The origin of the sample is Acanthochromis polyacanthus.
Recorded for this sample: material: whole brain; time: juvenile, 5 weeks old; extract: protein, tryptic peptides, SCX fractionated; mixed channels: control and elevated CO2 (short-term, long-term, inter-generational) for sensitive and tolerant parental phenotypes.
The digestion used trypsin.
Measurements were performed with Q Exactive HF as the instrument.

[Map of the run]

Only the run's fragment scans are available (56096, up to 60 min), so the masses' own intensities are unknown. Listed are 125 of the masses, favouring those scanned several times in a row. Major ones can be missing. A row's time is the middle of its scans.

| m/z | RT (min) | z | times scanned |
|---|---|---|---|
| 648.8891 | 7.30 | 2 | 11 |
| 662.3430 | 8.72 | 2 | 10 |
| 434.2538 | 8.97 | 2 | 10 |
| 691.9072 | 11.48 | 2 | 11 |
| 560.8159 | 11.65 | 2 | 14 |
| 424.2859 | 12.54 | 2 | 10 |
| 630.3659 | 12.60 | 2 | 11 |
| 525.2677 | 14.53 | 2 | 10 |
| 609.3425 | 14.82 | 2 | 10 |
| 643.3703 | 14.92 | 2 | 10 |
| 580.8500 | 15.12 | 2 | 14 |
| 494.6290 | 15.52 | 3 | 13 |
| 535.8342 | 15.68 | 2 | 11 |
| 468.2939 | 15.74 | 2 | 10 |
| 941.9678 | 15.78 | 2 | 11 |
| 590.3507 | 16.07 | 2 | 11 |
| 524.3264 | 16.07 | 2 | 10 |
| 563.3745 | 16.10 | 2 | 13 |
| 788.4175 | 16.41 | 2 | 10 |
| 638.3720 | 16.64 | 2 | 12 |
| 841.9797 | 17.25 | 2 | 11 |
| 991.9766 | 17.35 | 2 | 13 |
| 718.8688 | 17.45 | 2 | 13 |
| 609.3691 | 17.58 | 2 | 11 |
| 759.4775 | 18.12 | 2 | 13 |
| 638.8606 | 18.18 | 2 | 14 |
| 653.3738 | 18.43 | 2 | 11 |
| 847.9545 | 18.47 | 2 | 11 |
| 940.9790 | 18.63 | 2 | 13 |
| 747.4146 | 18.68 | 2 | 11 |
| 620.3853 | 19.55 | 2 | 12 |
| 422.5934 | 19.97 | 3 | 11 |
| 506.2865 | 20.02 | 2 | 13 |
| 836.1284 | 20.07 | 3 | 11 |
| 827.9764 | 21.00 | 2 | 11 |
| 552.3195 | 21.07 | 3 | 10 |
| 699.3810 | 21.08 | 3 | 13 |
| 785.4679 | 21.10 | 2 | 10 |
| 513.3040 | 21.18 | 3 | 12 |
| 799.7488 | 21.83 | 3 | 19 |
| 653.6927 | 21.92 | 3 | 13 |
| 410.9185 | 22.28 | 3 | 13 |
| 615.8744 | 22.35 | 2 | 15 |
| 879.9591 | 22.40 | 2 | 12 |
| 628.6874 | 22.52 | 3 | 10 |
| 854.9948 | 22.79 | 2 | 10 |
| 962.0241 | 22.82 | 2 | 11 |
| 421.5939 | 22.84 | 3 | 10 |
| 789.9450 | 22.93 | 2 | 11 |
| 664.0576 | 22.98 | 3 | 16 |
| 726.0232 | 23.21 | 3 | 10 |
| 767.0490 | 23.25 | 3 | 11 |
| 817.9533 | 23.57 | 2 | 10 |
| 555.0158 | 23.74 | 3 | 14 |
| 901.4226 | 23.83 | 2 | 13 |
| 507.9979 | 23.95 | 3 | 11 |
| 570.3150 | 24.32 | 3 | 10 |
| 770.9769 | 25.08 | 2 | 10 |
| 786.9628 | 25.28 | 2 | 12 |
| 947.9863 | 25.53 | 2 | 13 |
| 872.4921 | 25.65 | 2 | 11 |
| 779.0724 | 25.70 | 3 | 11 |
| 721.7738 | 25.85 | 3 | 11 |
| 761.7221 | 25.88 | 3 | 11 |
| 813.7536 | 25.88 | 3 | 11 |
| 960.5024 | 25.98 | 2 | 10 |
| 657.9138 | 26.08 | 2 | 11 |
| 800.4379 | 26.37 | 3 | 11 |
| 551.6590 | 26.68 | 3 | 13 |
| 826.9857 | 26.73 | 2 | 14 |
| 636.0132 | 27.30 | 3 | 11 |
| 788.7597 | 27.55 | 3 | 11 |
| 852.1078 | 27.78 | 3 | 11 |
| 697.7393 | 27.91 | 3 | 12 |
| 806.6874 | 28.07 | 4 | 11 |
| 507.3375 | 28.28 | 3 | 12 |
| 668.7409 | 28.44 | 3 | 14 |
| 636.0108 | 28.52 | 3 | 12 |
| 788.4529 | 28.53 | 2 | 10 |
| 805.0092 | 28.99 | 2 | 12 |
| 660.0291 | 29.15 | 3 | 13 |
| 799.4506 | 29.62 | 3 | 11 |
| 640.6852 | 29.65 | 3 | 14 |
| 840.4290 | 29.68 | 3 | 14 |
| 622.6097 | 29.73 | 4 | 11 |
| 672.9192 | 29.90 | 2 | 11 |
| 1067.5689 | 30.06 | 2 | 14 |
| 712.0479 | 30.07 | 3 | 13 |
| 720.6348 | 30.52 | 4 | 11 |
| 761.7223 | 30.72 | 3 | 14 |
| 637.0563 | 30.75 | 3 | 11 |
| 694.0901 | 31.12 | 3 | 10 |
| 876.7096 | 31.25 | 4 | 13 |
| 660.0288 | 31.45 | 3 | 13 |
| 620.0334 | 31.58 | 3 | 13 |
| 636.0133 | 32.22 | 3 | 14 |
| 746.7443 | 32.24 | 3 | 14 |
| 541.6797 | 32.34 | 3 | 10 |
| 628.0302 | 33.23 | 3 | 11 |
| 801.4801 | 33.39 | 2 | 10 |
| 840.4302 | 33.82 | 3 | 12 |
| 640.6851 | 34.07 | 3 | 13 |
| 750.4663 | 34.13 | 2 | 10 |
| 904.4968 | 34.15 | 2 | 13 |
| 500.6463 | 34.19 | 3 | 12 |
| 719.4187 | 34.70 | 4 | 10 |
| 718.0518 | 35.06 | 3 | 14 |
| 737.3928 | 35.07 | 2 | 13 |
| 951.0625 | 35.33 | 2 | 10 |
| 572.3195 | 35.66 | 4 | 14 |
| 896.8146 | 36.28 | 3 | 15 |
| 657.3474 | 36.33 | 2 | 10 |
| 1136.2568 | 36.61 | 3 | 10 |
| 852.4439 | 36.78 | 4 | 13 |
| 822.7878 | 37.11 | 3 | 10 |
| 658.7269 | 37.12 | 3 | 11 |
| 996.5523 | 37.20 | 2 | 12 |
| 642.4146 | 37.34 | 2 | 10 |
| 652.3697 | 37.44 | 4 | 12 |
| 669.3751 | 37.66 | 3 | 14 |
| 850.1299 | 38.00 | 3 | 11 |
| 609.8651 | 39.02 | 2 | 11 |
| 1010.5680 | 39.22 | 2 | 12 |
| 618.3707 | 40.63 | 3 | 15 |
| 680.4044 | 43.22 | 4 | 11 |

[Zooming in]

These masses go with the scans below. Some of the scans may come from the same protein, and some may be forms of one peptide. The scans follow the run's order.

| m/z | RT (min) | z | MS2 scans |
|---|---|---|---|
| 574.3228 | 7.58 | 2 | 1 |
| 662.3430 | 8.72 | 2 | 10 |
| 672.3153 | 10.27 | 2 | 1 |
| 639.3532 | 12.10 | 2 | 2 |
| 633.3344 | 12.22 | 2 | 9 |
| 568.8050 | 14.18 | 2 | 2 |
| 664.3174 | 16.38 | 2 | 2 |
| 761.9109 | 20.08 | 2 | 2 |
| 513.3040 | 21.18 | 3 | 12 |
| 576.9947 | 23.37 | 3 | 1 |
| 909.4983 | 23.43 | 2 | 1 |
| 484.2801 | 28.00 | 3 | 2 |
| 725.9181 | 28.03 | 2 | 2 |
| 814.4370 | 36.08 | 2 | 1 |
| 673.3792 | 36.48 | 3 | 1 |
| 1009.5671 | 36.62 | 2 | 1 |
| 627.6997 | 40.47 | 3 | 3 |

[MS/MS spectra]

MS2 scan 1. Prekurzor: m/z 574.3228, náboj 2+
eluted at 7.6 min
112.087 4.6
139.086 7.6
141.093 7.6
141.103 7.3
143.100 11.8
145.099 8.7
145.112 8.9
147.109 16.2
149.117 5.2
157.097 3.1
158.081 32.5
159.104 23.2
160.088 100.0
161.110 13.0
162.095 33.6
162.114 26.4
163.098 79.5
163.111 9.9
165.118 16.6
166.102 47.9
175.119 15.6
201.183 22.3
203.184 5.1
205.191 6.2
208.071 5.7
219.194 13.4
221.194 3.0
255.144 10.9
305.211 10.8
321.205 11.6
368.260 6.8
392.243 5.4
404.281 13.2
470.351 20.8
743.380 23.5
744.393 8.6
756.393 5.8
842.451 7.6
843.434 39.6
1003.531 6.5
Peak annotations:
y1	175.119
y2-NH3	255.144
whole tag	305.211
y8	756.393
b1	392.243
imm R-NH3	112.087
Candidate: [iTRAQ8plex]-SASAPASPR, 90%

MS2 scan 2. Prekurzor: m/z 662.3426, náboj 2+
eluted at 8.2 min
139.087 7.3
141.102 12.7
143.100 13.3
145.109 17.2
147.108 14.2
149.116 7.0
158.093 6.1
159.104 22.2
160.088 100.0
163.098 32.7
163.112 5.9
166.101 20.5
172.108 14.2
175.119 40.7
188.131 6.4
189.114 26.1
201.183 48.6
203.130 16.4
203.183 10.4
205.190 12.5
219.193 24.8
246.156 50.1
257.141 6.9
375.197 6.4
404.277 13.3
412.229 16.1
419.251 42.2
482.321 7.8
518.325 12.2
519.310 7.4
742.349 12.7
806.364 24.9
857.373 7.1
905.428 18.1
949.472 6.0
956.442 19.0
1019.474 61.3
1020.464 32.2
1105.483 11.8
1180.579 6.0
Peak annotations:
y2	246.156
b1	419.251
y1	175.119
y8	806.364
y9	905.428
b2	518.325
y3	375.197
y1-NH3	158.093
b7	949.472
Candidate: [iTRAQ8plex]-NVSSAGEEAR, 99%

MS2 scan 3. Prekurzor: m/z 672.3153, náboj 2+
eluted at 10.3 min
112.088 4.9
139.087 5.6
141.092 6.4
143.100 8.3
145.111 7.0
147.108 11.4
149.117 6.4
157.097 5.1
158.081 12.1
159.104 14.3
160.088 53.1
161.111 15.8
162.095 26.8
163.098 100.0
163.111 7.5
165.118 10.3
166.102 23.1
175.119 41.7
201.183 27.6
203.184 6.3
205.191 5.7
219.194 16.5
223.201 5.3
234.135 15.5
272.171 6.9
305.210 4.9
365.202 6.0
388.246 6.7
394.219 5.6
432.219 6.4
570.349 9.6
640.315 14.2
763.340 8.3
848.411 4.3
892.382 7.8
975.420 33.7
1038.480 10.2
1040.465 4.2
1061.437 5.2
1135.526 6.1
Peak annotations:
y1	175.119
precursor-CH4SO 2+	640.315
y6	763.340
y7	892.382
y3	432.219
whole tag	305.210
imm R-NH3	112.088
b5-CH4SO	848.411
b6	1040.465
Candidate: [iTRAQ8plex]-M[Oxidation]EAMEQER, 90%

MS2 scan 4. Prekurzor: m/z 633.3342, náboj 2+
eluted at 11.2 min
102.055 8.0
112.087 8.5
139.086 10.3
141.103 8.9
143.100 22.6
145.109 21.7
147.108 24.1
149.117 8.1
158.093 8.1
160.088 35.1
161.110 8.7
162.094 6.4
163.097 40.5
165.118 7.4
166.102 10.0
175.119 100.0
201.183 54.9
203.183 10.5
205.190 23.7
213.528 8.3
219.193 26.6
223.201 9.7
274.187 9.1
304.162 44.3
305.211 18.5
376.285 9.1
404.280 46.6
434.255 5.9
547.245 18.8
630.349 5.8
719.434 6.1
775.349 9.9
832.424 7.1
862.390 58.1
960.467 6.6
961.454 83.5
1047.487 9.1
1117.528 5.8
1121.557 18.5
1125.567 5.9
Peak annotations:
y1	175.119
y8	862.390
b1	404.280
y2	304.162
y5	547.245
whole tag	305.211
y7	775.349
a1	376.285
imm R-NH3	112.087
y1-NH3	158.093
imm E	102.055
Candidate: [iTRAQ8plex]-VSVEGGEER, 99%

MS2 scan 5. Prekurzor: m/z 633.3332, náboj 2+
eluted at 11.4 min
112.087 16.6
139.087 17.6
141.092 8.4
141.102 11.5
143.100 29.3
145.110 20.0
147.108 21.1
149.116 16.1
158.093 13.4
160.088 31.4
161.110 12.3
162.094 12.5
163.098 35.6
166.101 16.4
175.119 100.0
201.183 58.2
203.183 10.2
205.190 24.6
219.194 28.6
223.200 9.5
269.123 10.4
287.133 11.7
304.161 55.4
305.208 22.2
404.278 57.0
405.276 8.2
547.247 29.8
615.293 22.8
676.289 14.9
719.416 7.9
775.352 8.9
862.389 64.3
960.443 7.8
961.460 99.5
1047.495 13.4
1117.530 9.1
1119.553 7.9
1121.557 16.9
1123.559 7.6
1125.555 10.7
The same precursor as scan 4 and at about the same time. Recurring here: that scan's b1, y1, y2, y5, y7 and y8.
Peak annotations:
y1	175.119
y8	862.389
b1	404.278
y2	304.161
y5	547.247
imm R-NH3	112.087
y6	676.289
y1-NH3	158.093
y2-NH3	287.133
y7	775.352
b4	719.416
Candidate: [iTRAQ8plex]-VSVEGGEER, 99%

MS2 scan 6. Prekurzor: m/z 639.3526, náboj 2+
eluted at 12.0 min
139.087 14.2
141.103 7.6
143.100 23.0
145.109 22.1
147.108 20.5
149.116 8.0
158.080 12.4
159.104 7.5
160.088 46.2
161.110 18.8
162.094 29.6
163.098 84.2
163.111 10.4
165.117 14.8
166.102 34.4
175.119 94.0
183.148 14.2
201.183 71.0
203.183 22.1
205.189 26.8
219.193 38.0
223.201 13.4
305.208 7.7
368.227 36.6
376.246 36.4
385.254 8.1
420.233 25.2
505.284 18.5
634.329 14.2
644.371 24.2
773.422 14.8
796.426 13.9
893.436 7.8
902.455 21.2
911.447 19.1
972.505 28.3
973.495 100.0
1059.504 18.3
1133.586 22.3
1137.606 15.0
Peak annotations:
y1	175.119
y3-NH3	368.227
b1	376.246
b7-H2O	972.505
y6	644.371
y8	902.455
b2	505.284
y7	773.422
b3	634.329
y3	385.254
b6	893.436
whole tag	305.208
Candidate: [iTRAQ8plex]-AEETGTPIR, 99%

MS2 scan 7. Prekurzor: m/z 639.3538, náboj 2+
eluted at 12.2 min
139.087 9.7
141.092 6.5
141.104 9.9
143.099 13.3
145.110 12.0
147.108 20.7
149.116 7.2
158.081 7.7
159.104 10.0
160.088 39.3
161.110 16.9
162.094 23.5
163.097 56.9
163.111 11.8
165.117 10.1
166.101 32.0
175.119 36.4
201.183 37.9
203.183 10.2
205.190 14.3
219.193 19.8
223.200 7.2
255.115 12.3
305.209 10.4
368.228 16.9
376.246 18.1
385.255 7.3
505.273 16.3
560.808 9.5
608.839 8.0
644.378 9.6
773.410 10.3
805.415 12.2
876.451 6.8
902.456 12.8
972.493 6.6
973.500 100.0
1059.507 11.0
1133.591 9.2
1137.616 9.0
The same precursor as scan 6 and at about the same time. Shared peaks include scan 6's b1, y1, y3, y6, y7 and y8.
Peak annotations:
y1	175.119
b1	376.246
y3-NH3	368.228
y8	902.456
y7	773.410
y6	644.378
y3	385.255
b7-H2O	972.493
Candidate: [iTRAQ8plex]-AEETGTPIR, 99%

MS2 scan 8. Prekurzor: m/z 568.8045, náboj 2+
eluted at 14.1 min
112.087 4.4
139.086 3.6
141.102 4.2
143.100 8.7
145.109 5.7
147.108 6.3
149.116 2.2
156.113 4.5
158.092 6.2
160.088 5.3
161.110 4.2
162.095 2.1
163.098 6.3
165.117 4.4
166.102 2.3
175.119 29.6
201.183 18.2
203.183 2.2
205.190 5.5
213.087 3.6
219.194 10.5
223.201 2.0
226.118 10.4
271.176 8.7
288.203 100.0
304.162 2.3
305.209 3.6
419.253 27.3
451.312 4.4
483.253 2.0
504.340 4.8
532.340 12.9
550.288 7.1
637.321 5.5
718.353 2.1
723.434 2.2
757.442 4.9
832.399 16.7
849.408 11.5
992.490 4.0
Peak annotations:
y2	288.203
y1	175.119
b1	419.253
b5	849.408
y2-NH3	271.176
b2	550.288
y1-NH3	158.092
b3	637.321
imm R-NH3	112.087
int. PD	213.087
y6	718.353
y4-NH3	483.253
Candidate: [iTRAQ8plex]-NMSPDLR, 95%

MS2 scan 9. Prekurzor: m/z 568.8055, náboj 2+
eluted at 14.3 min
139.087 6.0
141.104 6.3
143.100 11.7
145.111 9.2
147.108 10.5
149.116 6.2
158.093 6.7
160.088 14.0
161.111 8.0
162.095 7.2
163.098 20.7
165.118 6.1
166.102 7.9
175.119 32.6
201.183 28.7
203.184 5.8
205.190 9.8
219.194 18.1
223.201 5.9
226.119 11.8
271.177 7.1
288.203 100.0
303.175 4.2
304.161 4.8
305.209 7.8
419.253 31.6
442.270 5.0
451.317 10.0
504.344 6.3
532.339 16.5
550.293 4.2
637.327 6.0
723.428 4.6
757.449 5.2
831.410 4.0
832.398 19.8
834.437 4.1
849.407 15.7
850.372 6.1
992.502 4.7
The same precursor as scan 8 and at about the same time. The peaks in common include that scan's b1, b2, b3, b5, y1 and y2.
Peak annotations:
y2	288.203
y1	175.119
b1	419.253
b5	849.407
whole tag	305.209
y2-NH3	271.177
y1-NH3	158.093
b3	637.327
b2	550.293
Candidate: [iTRAQ8plex]-NMSPDLR, 95%

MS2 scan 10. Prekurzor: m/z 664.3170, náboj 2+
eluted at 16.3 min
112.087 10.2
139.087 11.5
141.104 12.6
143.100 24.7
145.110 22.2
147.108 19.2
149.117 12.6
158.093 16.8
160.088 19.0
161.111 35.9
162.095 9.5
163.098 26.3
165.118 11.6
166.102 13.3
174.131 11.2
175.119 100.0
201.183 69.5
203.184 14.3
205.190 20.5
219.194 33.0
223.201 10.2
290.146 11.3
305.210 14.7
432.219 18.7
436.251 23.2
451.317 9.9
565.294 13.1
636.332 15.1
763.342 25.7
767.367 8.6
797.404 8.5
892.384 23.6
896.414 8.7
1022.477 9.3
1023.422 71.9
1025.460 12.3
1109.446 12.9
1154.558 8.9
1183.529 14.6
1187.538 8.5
Against scan 3, the neutral mass is about 16.00 Da lighter. Recurring here: that scan's y1, y3, y6 and y7.
Peak annotations:
y1	175.119
y6	763.342
y7	892.384
b1	436.251
y3	432.219
y1-NH3	158.093
b3	636.332
whole tag	305.210
b2	565.294
imm R-NH3	112.087
b5	896.414
b4	767.367
Candidate: [iTRAQ8plex]-MEAMEQER, 99%

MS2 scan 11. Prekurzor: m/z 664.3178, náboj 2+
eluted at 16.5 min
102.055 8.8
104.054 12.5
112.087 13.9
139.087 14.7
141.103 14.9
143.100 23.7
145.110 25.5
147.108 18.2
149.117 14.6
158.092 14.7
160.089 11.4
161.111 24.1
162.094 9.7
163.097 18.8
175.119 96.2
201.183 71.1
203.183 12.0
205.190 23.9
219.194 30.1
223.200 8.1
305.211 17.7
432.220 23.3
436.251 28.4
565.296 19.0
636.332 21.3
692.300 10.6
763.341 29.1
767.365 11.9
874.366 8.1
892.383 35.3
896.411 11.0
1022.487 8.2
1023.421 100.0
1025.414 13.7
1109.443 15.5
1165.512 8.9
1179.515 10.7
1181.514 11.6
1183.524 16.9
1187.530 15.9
The same precursor as scan 10 and at about the same time. Shared peaks include that scan's b2, b3, b4, b5, y1, y3, y6 and y7.
Peak annotations:
y1	175.119
y7	892.383
y6	763.341
b1	436.251
y3	432.220
b3	636.332
b2	565.296
whole tag	305.211
y1-NH3	158.092
imm R-NH3	112.087
imm M	104.054
b4	767.365
b5	896.411
y5	692.300
imm E	102.055
y7-H2O	874.366
Candidate: [iTRAQ8plex]-MEAMEQER, 99%

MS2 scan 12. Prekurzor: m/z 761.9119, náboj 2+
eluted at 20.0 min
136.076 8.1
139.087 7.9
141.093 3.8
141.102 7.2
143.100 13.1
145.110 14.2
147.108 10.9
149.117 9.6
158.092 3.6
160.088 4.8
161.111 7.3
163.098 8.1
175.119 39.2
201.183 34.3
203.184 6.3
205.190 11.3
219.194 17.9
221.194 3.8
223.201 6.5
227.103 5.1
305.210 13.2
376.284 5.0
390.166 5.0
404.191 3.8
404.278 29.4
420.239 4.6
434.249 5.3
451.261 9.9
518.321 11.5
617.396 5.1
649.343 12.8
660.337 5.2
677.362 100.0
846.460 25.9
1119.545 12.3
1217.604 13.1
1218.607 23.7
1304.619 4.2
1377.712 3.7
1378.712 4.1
Peak annotations:
y5	677.362
y1	175.119
b1	404.278
b5	846.460
b8-NH3	1218.607
whole tag	305.210
b8-H2O	1217.604
y9	1119.545
b2	518.321
y3	451.261
imm Y	136.076
y5-NH3	660.337
b3	617.396
int. PE	227.103
a1	376.284
int. PEY	390.166
y1-NH3	158.092
Candidate: [iTRAQ8plex]-VNVNDPEYIR, 99%

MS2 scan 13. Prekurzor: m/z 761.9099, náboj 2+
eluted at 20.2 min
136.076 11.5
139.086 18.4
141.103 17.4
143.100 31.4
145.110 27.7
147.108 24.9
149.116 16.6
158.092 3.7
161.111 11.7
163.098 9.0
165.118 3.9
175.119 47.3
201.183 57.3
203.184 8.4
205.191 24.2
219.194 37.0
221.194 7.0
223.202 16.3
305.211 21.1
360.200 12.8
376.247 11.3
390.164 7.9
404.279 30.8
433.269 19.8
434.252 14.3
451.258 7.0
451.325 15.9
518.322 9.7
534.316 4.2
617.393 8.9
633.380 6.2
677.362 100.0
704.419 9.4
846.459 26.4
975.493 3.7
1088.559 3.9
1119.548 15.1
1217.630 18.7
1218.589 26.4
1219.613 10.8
Same precursor as scan 12 and at about the same time. The peaks in common include that scan's b1, b2, b3, b5, y1, y5 and y9.
Peak annotations:
y5	677.362
y1	175.119
b1	404.279
b5	846.459
b8-NH3	1218.589
whole tag	305.211
y9	1119.548
imm Y	136.076
b2	518.322
b3	617.393
int. PEY	390.164
y1-NH3	158.092
Candidate: [iTRAQ8plex]-VNVNDPEYIR, 99%

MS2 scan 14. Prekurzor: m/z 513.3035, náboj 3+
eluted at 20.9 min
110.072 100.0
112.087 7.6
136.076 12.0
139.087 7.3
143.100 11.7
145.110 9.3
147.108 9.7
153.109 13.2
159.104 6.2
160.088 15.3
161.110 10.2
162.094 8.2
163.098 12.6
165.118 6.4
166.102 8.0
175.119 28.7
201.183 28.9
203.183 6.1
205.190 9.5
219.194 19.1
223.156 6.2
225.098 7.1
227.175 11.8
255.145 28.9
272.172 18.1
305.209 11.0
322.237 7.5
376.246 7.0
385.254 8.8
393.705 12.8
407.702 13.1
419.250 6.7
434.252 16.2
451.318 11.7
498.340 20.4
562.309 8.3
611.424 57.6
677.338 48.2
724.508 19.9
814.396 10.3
Peak annotations:
imm H	110.072
y5	611.424
b3	677.338
y2-NH3	255.145
y1	175.119
y4	498.340
y6	724.508
y2	272.172
b1	434.252
b4 2+	407.702
int. IL	227.175
whole tag	305.209
b4	814.396
y3	385.254
b2	562.309
imm R-NH3	112.087
Candidate: [iTRAQ8plex]-EQDHILIIPR, 99%

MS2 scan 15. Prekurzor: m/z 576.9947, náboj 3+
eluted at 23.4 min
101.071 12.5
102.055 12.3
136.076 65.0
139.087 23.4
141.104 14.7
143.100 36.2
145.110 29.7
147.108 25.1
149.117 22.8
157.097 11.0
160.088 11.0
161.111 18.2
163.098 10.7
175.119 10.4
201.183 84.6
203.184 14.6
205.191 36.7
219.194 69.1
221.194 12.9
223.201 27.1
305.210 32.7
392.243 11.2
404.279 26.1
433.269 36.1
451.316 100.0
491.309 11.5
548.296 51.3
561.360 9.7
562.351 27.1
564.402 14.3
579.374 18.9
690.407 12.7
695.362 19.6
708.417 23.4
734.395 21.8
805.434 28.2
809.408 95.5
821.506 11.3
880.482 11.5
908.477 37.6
Peak annotations:
y1	451.316
b4	809.408
b2	548.296
b5	908.477
b1	433.269
whole tag	305.210
y2-NH3	562.351
y3	708.417
b3	695.362
y2	579.374
y3-H2O	690.407
imm Q	101.071
imm E	102.055
a5	880.482
y4	821.506
y2-H2O	561.360
Candidate: [iTRAQ8plex]-QDFNVLEQK[iTRAQ8plex], 99%

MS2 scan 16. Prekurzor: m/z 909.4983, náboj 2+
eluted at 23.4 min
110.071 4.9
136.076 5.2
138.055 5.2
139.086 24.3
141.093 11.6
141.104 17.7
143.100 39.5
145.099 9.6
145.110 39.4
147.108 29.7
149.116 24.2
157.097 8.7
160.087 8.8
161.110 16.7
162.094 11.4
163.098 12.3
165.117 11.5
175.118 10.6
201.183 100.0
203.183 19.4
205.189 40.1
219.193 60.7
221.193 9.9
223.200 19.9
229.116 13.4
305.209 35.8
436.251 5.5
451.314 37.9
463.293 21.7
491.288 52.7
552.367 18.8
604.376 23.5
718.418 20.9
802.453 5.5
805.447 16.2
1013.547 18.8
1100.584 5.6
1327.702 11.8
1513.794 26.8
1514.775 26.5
Peak annotations:
b1	491.288
y1	451.314
whole tag	305.209
b2	604.376
a1	463.293
b3	718.418
y6	1013.547
y2	552.367
b4	805.447
y9	1327.702
y7	1100.584
y4	802.453
imm Y	136.076
Candidate: [iTRAQ8plex]-WLNSPNSYTK[iTRAQ8plex], 99%

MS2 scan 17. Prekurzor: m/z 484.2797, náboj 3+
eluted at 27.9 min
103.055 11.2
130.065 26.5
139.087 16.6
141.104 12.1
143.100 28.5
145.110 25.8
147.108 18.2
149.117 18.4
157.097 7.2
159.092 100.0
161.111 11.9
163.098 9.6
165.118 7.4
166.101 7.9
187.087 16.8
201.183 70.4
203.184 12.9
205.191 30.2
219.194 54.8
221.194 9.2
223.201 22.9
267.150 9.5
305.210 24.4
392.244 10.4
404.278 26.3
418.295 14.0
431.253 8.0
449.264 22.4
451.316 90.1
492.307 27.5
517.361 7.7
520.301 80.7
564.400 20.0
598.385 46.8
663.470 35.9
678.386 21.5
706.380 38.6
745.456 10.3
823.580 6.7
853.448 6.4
Peak annotations:
imm W	159.092
y1	451.316
b3	520.301
y2	598.385
b4	706.380
a3	492.307
whole tag	305.210
b2	449.264
a4	678.386
b1	392.244
y3	745.456
b2-H2O	431.253
b5	853.448
Candidate: [iTRAQ8plex]-SGAWFFK[iTRAQ8plex], 99%

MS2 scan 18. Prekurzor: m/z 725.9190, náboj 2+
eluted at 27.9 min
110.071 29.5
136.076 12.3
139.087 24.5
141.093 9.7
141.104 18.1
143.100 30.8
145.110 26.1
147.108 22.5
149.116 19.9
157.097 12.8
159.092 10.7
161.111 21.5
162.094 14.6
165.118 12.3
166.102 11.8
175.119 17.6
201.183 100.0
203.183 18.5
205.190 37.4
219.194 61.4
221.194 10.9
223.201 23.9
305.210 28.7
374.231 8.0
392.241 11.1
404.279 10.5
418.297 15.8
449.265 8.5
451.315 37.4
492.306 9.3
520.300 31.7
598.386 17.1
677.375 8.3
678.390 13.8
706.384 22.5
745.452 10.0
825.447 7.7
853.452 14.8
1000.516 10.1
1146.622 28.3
Same neutral mass as scan 17, at another charge and at about the same time. Recurring here: that scan's b1, b2, b3, b4, b5, y1, y2 and y3.
Peak annotations:
y1	451.315
b3	520.300
whole tag	305.210
b4	706.384
y2	598.386
b5	853.452
b1	392.241
imm W	159.092
b6	1000.516
y3	745.452
a3	492.306
b2	449.265
Candidate: [iTRAQ8plex]-SGAWFFK[iTRAQ8plex], 99%

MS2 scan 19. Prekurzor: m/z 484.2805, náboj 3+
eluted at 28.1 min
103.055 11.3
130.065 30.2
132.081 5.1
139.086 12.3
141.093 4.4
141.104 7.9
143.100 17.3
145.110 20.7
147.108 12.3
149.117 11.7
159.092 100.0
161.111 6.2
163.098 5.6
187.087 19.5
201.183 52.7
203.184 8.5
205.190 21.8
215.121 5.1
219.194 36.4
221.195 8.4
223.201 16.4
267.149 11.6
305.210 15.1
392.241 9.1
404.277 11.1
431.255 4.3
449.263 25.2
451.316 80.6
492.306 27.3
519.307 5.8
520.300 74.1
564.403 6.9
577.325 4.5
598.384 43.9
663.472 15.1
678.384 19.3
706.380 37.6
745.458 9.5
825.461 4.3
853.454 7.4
Same precursor as scan 17 and at about the same time. The peaks in common include that scan's b1, b2, b3, b4, b5, y1, y2 and y3.
Peak annotations:
imm W	159.092
y1	451.316
b3	520.300
y2	598.384
b4	706.380
a3	492.306
b2	449.263
a4	678.384
whole tag	305.210
y3	745.458
b1	392.241
b5	853.454
b2-H2O	431.255
Candidate: [iTRAQ8plex]-SGAWFFK[iTRAQ8plex], 99%

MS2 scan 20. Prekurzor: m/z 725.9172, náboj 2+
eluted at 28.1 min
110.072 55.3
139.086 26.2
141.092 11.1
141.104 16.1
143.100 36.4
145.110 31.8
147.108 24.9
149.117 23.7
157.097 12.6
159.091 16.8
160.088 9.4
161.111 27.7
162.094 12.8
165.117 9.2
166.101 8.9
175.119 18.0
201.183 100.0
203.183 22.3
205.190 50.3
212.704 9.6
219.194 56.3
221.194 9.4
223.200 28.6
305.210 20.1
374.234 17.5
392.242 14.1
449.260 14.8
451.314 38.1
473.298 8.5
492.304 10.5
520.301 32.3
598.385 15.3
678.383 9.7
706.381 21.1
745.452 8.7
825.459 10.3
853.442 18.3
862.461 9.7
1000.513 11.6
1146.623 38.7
The same neutral mass as scan 19, in a different charge state and at about the same time. The peaks in common include that scan's b1, b2, b3, b4, b5, y1, y2 and y3.
Peak annotations:
y1	451.314
b3	520.301
b4	706.381
whole tag	305.210
b5	853.442
imm W	159.091
y2	598.385
b2	449.260
b1	392.242
b6	1000.513
a3	492.304
a4	678.383
y3	745.452
Candidate: [iTRAQ8plex]-SGAWFFK[iTRAQ8plex], 99%

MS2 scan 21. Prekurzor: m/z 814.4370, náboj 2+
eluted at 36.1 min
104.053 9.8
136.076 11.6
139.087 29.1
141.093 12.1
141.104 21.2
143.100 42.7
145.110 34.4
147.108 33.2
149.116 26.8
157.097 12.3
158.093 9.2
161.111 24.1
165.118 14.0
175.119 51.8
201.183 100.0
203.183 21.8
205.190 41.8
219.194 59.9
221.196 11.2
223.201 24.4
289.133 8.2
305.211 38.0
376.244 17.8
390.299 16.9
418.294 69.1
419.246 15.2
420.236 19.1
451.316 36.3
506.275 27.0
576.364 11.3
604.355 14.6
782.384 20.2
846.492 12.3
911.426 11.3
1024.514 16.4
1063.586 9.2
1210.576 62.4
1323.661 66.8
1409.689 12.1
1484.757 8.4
Peak annotations:
b1	418.294
y10	1210.576
y1	175.119
whole tag	305.211
y4	506.275
y6	782.384
a1	390.299
y8	1024.514
y3	419.246
b3	604.355
b5	846.492
a3	576.364
y7	911.426
imm M	104.053
y1-NH3	158.093
y2-NH3	289.133
Candidate: [iTRAQ8plex]-IGELEFESLMR, 99%

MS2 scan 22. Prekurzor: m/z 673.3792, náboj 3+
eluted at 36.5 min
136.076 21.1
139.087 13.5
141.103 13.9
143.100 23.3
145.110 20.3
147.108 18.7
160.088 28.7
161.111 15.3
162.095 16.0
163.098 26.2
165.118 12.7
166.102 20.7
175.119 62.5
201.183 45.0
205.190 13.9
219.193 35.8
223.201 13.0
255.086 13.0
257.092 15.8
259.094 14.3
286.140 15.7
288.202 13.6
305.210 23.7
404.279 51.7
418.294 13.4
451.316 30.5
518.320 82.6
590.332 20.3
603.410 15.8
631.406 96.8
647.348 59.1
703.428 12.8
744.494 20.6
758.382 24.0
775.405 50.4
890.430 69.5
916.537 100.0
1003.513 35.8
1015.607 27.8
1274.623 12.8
Peak annotations:
b6	916.537
b3	631.406
b2	518.320
y8	890.430
y1	175.119
y6	647.348
b1	404.279
y7	775.405
y9	1003.513
b7	1015.607
y7-NH3	758.382
whole tag	305.210
b4	744.494
y5	590.332
a3	603.410
int. IGD	286.140
y2	288.202
y12	1274.623
Candidate: [iTRAQ8plex]-VNIIGDVIDQGSTNLR, 99%

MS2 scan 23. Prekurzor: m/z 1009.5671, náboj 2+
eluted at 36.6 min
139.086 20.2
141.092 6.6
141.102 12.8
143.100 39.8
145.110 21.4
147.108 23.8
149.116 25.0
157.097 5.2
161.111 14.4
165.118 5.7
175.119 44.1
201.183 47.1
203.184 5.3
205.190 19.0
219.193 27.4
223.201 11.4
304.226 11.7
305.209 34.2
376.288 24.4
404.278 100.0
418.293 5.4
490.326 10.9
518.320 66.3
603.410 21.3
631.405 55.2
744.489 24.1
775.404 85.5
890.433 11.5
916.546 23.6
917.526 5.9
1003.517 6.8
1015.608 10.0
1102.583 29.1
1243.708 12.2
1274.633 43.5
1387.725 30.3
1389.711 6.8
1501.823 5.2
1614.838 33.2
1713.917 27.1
Same neutral mass as scan 22, at another charge and at about the same time. Shared peaks include scan 22's b4, b6, b7, y1, y7, y8, y9 and y12.
Peak annotations:
b1	404.278
y7	775.404
b2	518.320
b3	631.405
y1	175.119
y12	1274.633
y15	1614.838
y13	1387.725
y10	1102.583
b14-NH3	1713.917
a1	376.288
b4	744.489
b6	916.546
a3	603.410
b9	1243.708
y8	890.433
a2	490.326
b7	1015.608
y9	1003.517
Candidate: [iTRAQ8plex]-VNIIGDVIDQGSTNLR, 90%

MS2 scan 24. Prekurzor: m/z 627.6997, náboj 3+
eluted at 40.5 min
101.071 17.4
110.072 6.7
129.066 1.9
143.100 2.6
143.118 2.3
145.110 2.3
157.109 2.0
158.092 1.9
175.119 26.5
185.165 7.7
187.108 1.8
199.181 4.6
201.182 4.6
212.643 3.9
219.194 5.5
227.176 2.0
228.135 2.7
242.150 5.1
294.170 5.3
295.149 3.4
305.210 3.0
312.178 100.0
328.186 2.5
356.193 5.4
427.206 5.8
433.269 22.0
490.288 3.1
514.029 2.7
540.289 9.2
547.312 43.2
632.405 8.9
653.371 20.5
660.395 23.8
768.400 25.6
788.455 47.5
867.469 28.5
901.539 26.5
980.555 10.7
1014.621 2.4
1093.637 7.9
Peak annotations:
y2	312.178
b5	788.455
b3	547.312
y7	867.469
y1	175.119
b6	901.539
y6	768.400
b4	660.395
b1	433.269
y5	653.371
imm Q	101.071
y8	980.555
y4	540.289
a4	632.405
y9	1093.637
imm H	110.072
y3	427.206
int. GGIQ	356.193
int. IQ	242.150
int. LL-CO	199.181
y2-NH3	295.149
b2	490.288
whole tag	305.210
int. GGI	228.135
int. LVD	328.186
b7	1014.621
int. LL	227.176
y1-H2O	157.109
y1-NH3	158.092
Candidate: [iTRAQ8plex]-QGGIQLLVDLLDHR, 99%

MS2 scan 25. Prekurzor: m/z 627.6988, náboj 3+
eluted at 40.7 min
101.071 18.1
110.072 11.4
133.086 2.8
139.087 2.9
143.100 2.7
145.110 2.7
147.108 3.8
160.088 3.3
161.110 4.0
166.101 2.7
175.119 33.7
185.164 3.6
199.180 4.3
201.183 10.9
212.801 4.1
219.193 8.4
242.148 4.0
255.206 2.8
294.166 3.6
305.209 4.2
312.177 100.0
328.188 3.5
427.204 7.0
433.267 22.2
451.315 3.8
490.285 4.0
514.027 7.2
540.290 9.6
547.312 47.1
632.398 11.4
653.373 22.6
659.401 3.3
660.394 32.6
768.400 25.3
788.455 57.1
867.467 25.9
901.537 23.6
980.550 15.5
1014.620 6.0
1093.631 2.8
The same precursor as scan 24 and at about the same time. The peaks in common include scan 24's y2, y3, y4, y5, y6, y7, y8 and y9.
Peak annotations:
y2	312.177
b5	788.455
b3	547.312
y1	175.119
b4	660.394
y7	867.467
y6	768.400
b6	901.537
y5	653.373
b1	433.267
imm Q	101.071
y8	980.550
imm H	110.072
a4	632.398
y4	540.290
y3	427.204
b7	1014.620
whole tag	305.209
b2	490.285
int. IQ	242.148
y2-H2O	294.166
int. LVD	328.188
y9	1093.631
Candidate: [iTRAQ8plex]-QGGIQLLVDLLDHR, 99%

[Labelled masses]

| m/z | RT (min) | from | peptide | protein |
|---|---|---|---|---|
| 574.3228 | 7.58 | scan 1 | [iTRAQ8plex]-SASAPASPR | CTNND2 |
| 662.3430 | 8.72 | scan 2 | [iTRAQ8plex]-NVSSAGEEAR | CTNND2 |
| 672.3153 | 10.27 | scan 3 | [iTRAQ8plex]-M[Oxidation]EAMEQER | RabBD domain-containing protein (A0A3Q1EZC4) |
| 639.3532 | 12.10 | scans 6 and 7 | [iTRAQ8plex]-AEETGTPIR | Adducin 3 (gamma) a (A0A3Q1EVT6) |
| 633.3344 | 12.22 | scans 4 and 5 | [iTRAQ8plex]-VSVEGGEER | Adducin 3 (gamma) a (A0A3Q1EVT6) |
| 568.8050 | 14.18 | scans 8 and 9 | [iTRAQ8plex]-NMSPDLR | Adducin 3 (gamma) a (A0A3Q1EVT6) |
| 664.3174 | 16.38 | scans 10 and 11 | [iTRAQ8plex]-MEAMEQER | RabBD domain-containing protein (A0A3Q1EZC4) |
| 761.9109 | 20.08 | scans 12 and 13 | [iTRAQ8plex]-VNVNDPEYIR | Adducin 3 (gamma) a (A0A3Q1EVT6) |
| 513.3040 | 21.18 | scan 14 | [iTRAQ8plex]-EQDHILIIPR | Adducin 3 (gamma) a (A0A3Q1EVT6) |
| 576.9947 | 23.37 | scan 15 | [iTRAQ8plex]-QDFNVLEQK[iTRAQ8plex] | Adducin 3 (gamma) a (A0A3Q1EVT6) |
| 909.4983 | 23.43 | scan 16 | [iTRAQ8plex]-WLNSPNSYTK[iTRAQ8plex] | Adducin 3 (gamma) a (A0A3Q1EVT6) |
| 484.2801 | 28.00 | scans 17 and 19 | [iTRAQ8plex]-SGAWFFK[iTRAQ8plex] | RabBD domain-containing protein (A0A3Q1EZC4) |
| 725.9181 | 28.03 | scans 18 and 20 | [iTRAQ8plex]-SGAWFFK[iTRAQ8plex] | RabBD domain-containing protein (A0A3Q1EZC4) |
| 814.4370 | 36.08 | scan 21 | [iTRAQ8plex]-IGELEFESLMR | Adducin 3 (gamma) a (A0A3Q1EVT6) |
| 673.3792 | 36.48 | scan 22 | [iTRAQ8plex]-VNIIGDVIDQGSTNLR | Adducin 3 (gamma) a (A0A3Q1EVT6) |
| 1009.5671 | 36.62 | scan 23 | [iTRAQ8plex]-VNIIGDVIDQGSTNLR | Adducin 3 (gamma) a (A0A3Q1EVT6) |
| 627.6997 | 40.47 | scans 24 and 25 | [iTRAQ8plex]-QGGIQLLVDLLDHR | CTNND2 |

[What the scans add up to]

- Scans 1, 2, 24 and 25: 3 peptides of Catenin delta 2 (CTNND2, A0A3Q1GZX7). These scans cover residues 567-580, 698-707 and 1059-1067 of its 1268 residues.
- Scans 3, 10, 11, 17, 18, 19 and 20: 2 peptides of RabBD domain-containing protein (A0A3Q1EZC4). These scans cover residues 57-64 and 142-148 of its 265 residues.
- Scans 4, 5, 6, 7, 8, 9, 12, 13, 14, 15, 16, 21, 22 and 23: 9 peptides of Adducin 3 (gamma) a (A0A3Q1EVT6). These scans cover residues 28-37, 40-55, 167-176, 191-206, 363-373, 438-456 and 467-475 of its 690 residues.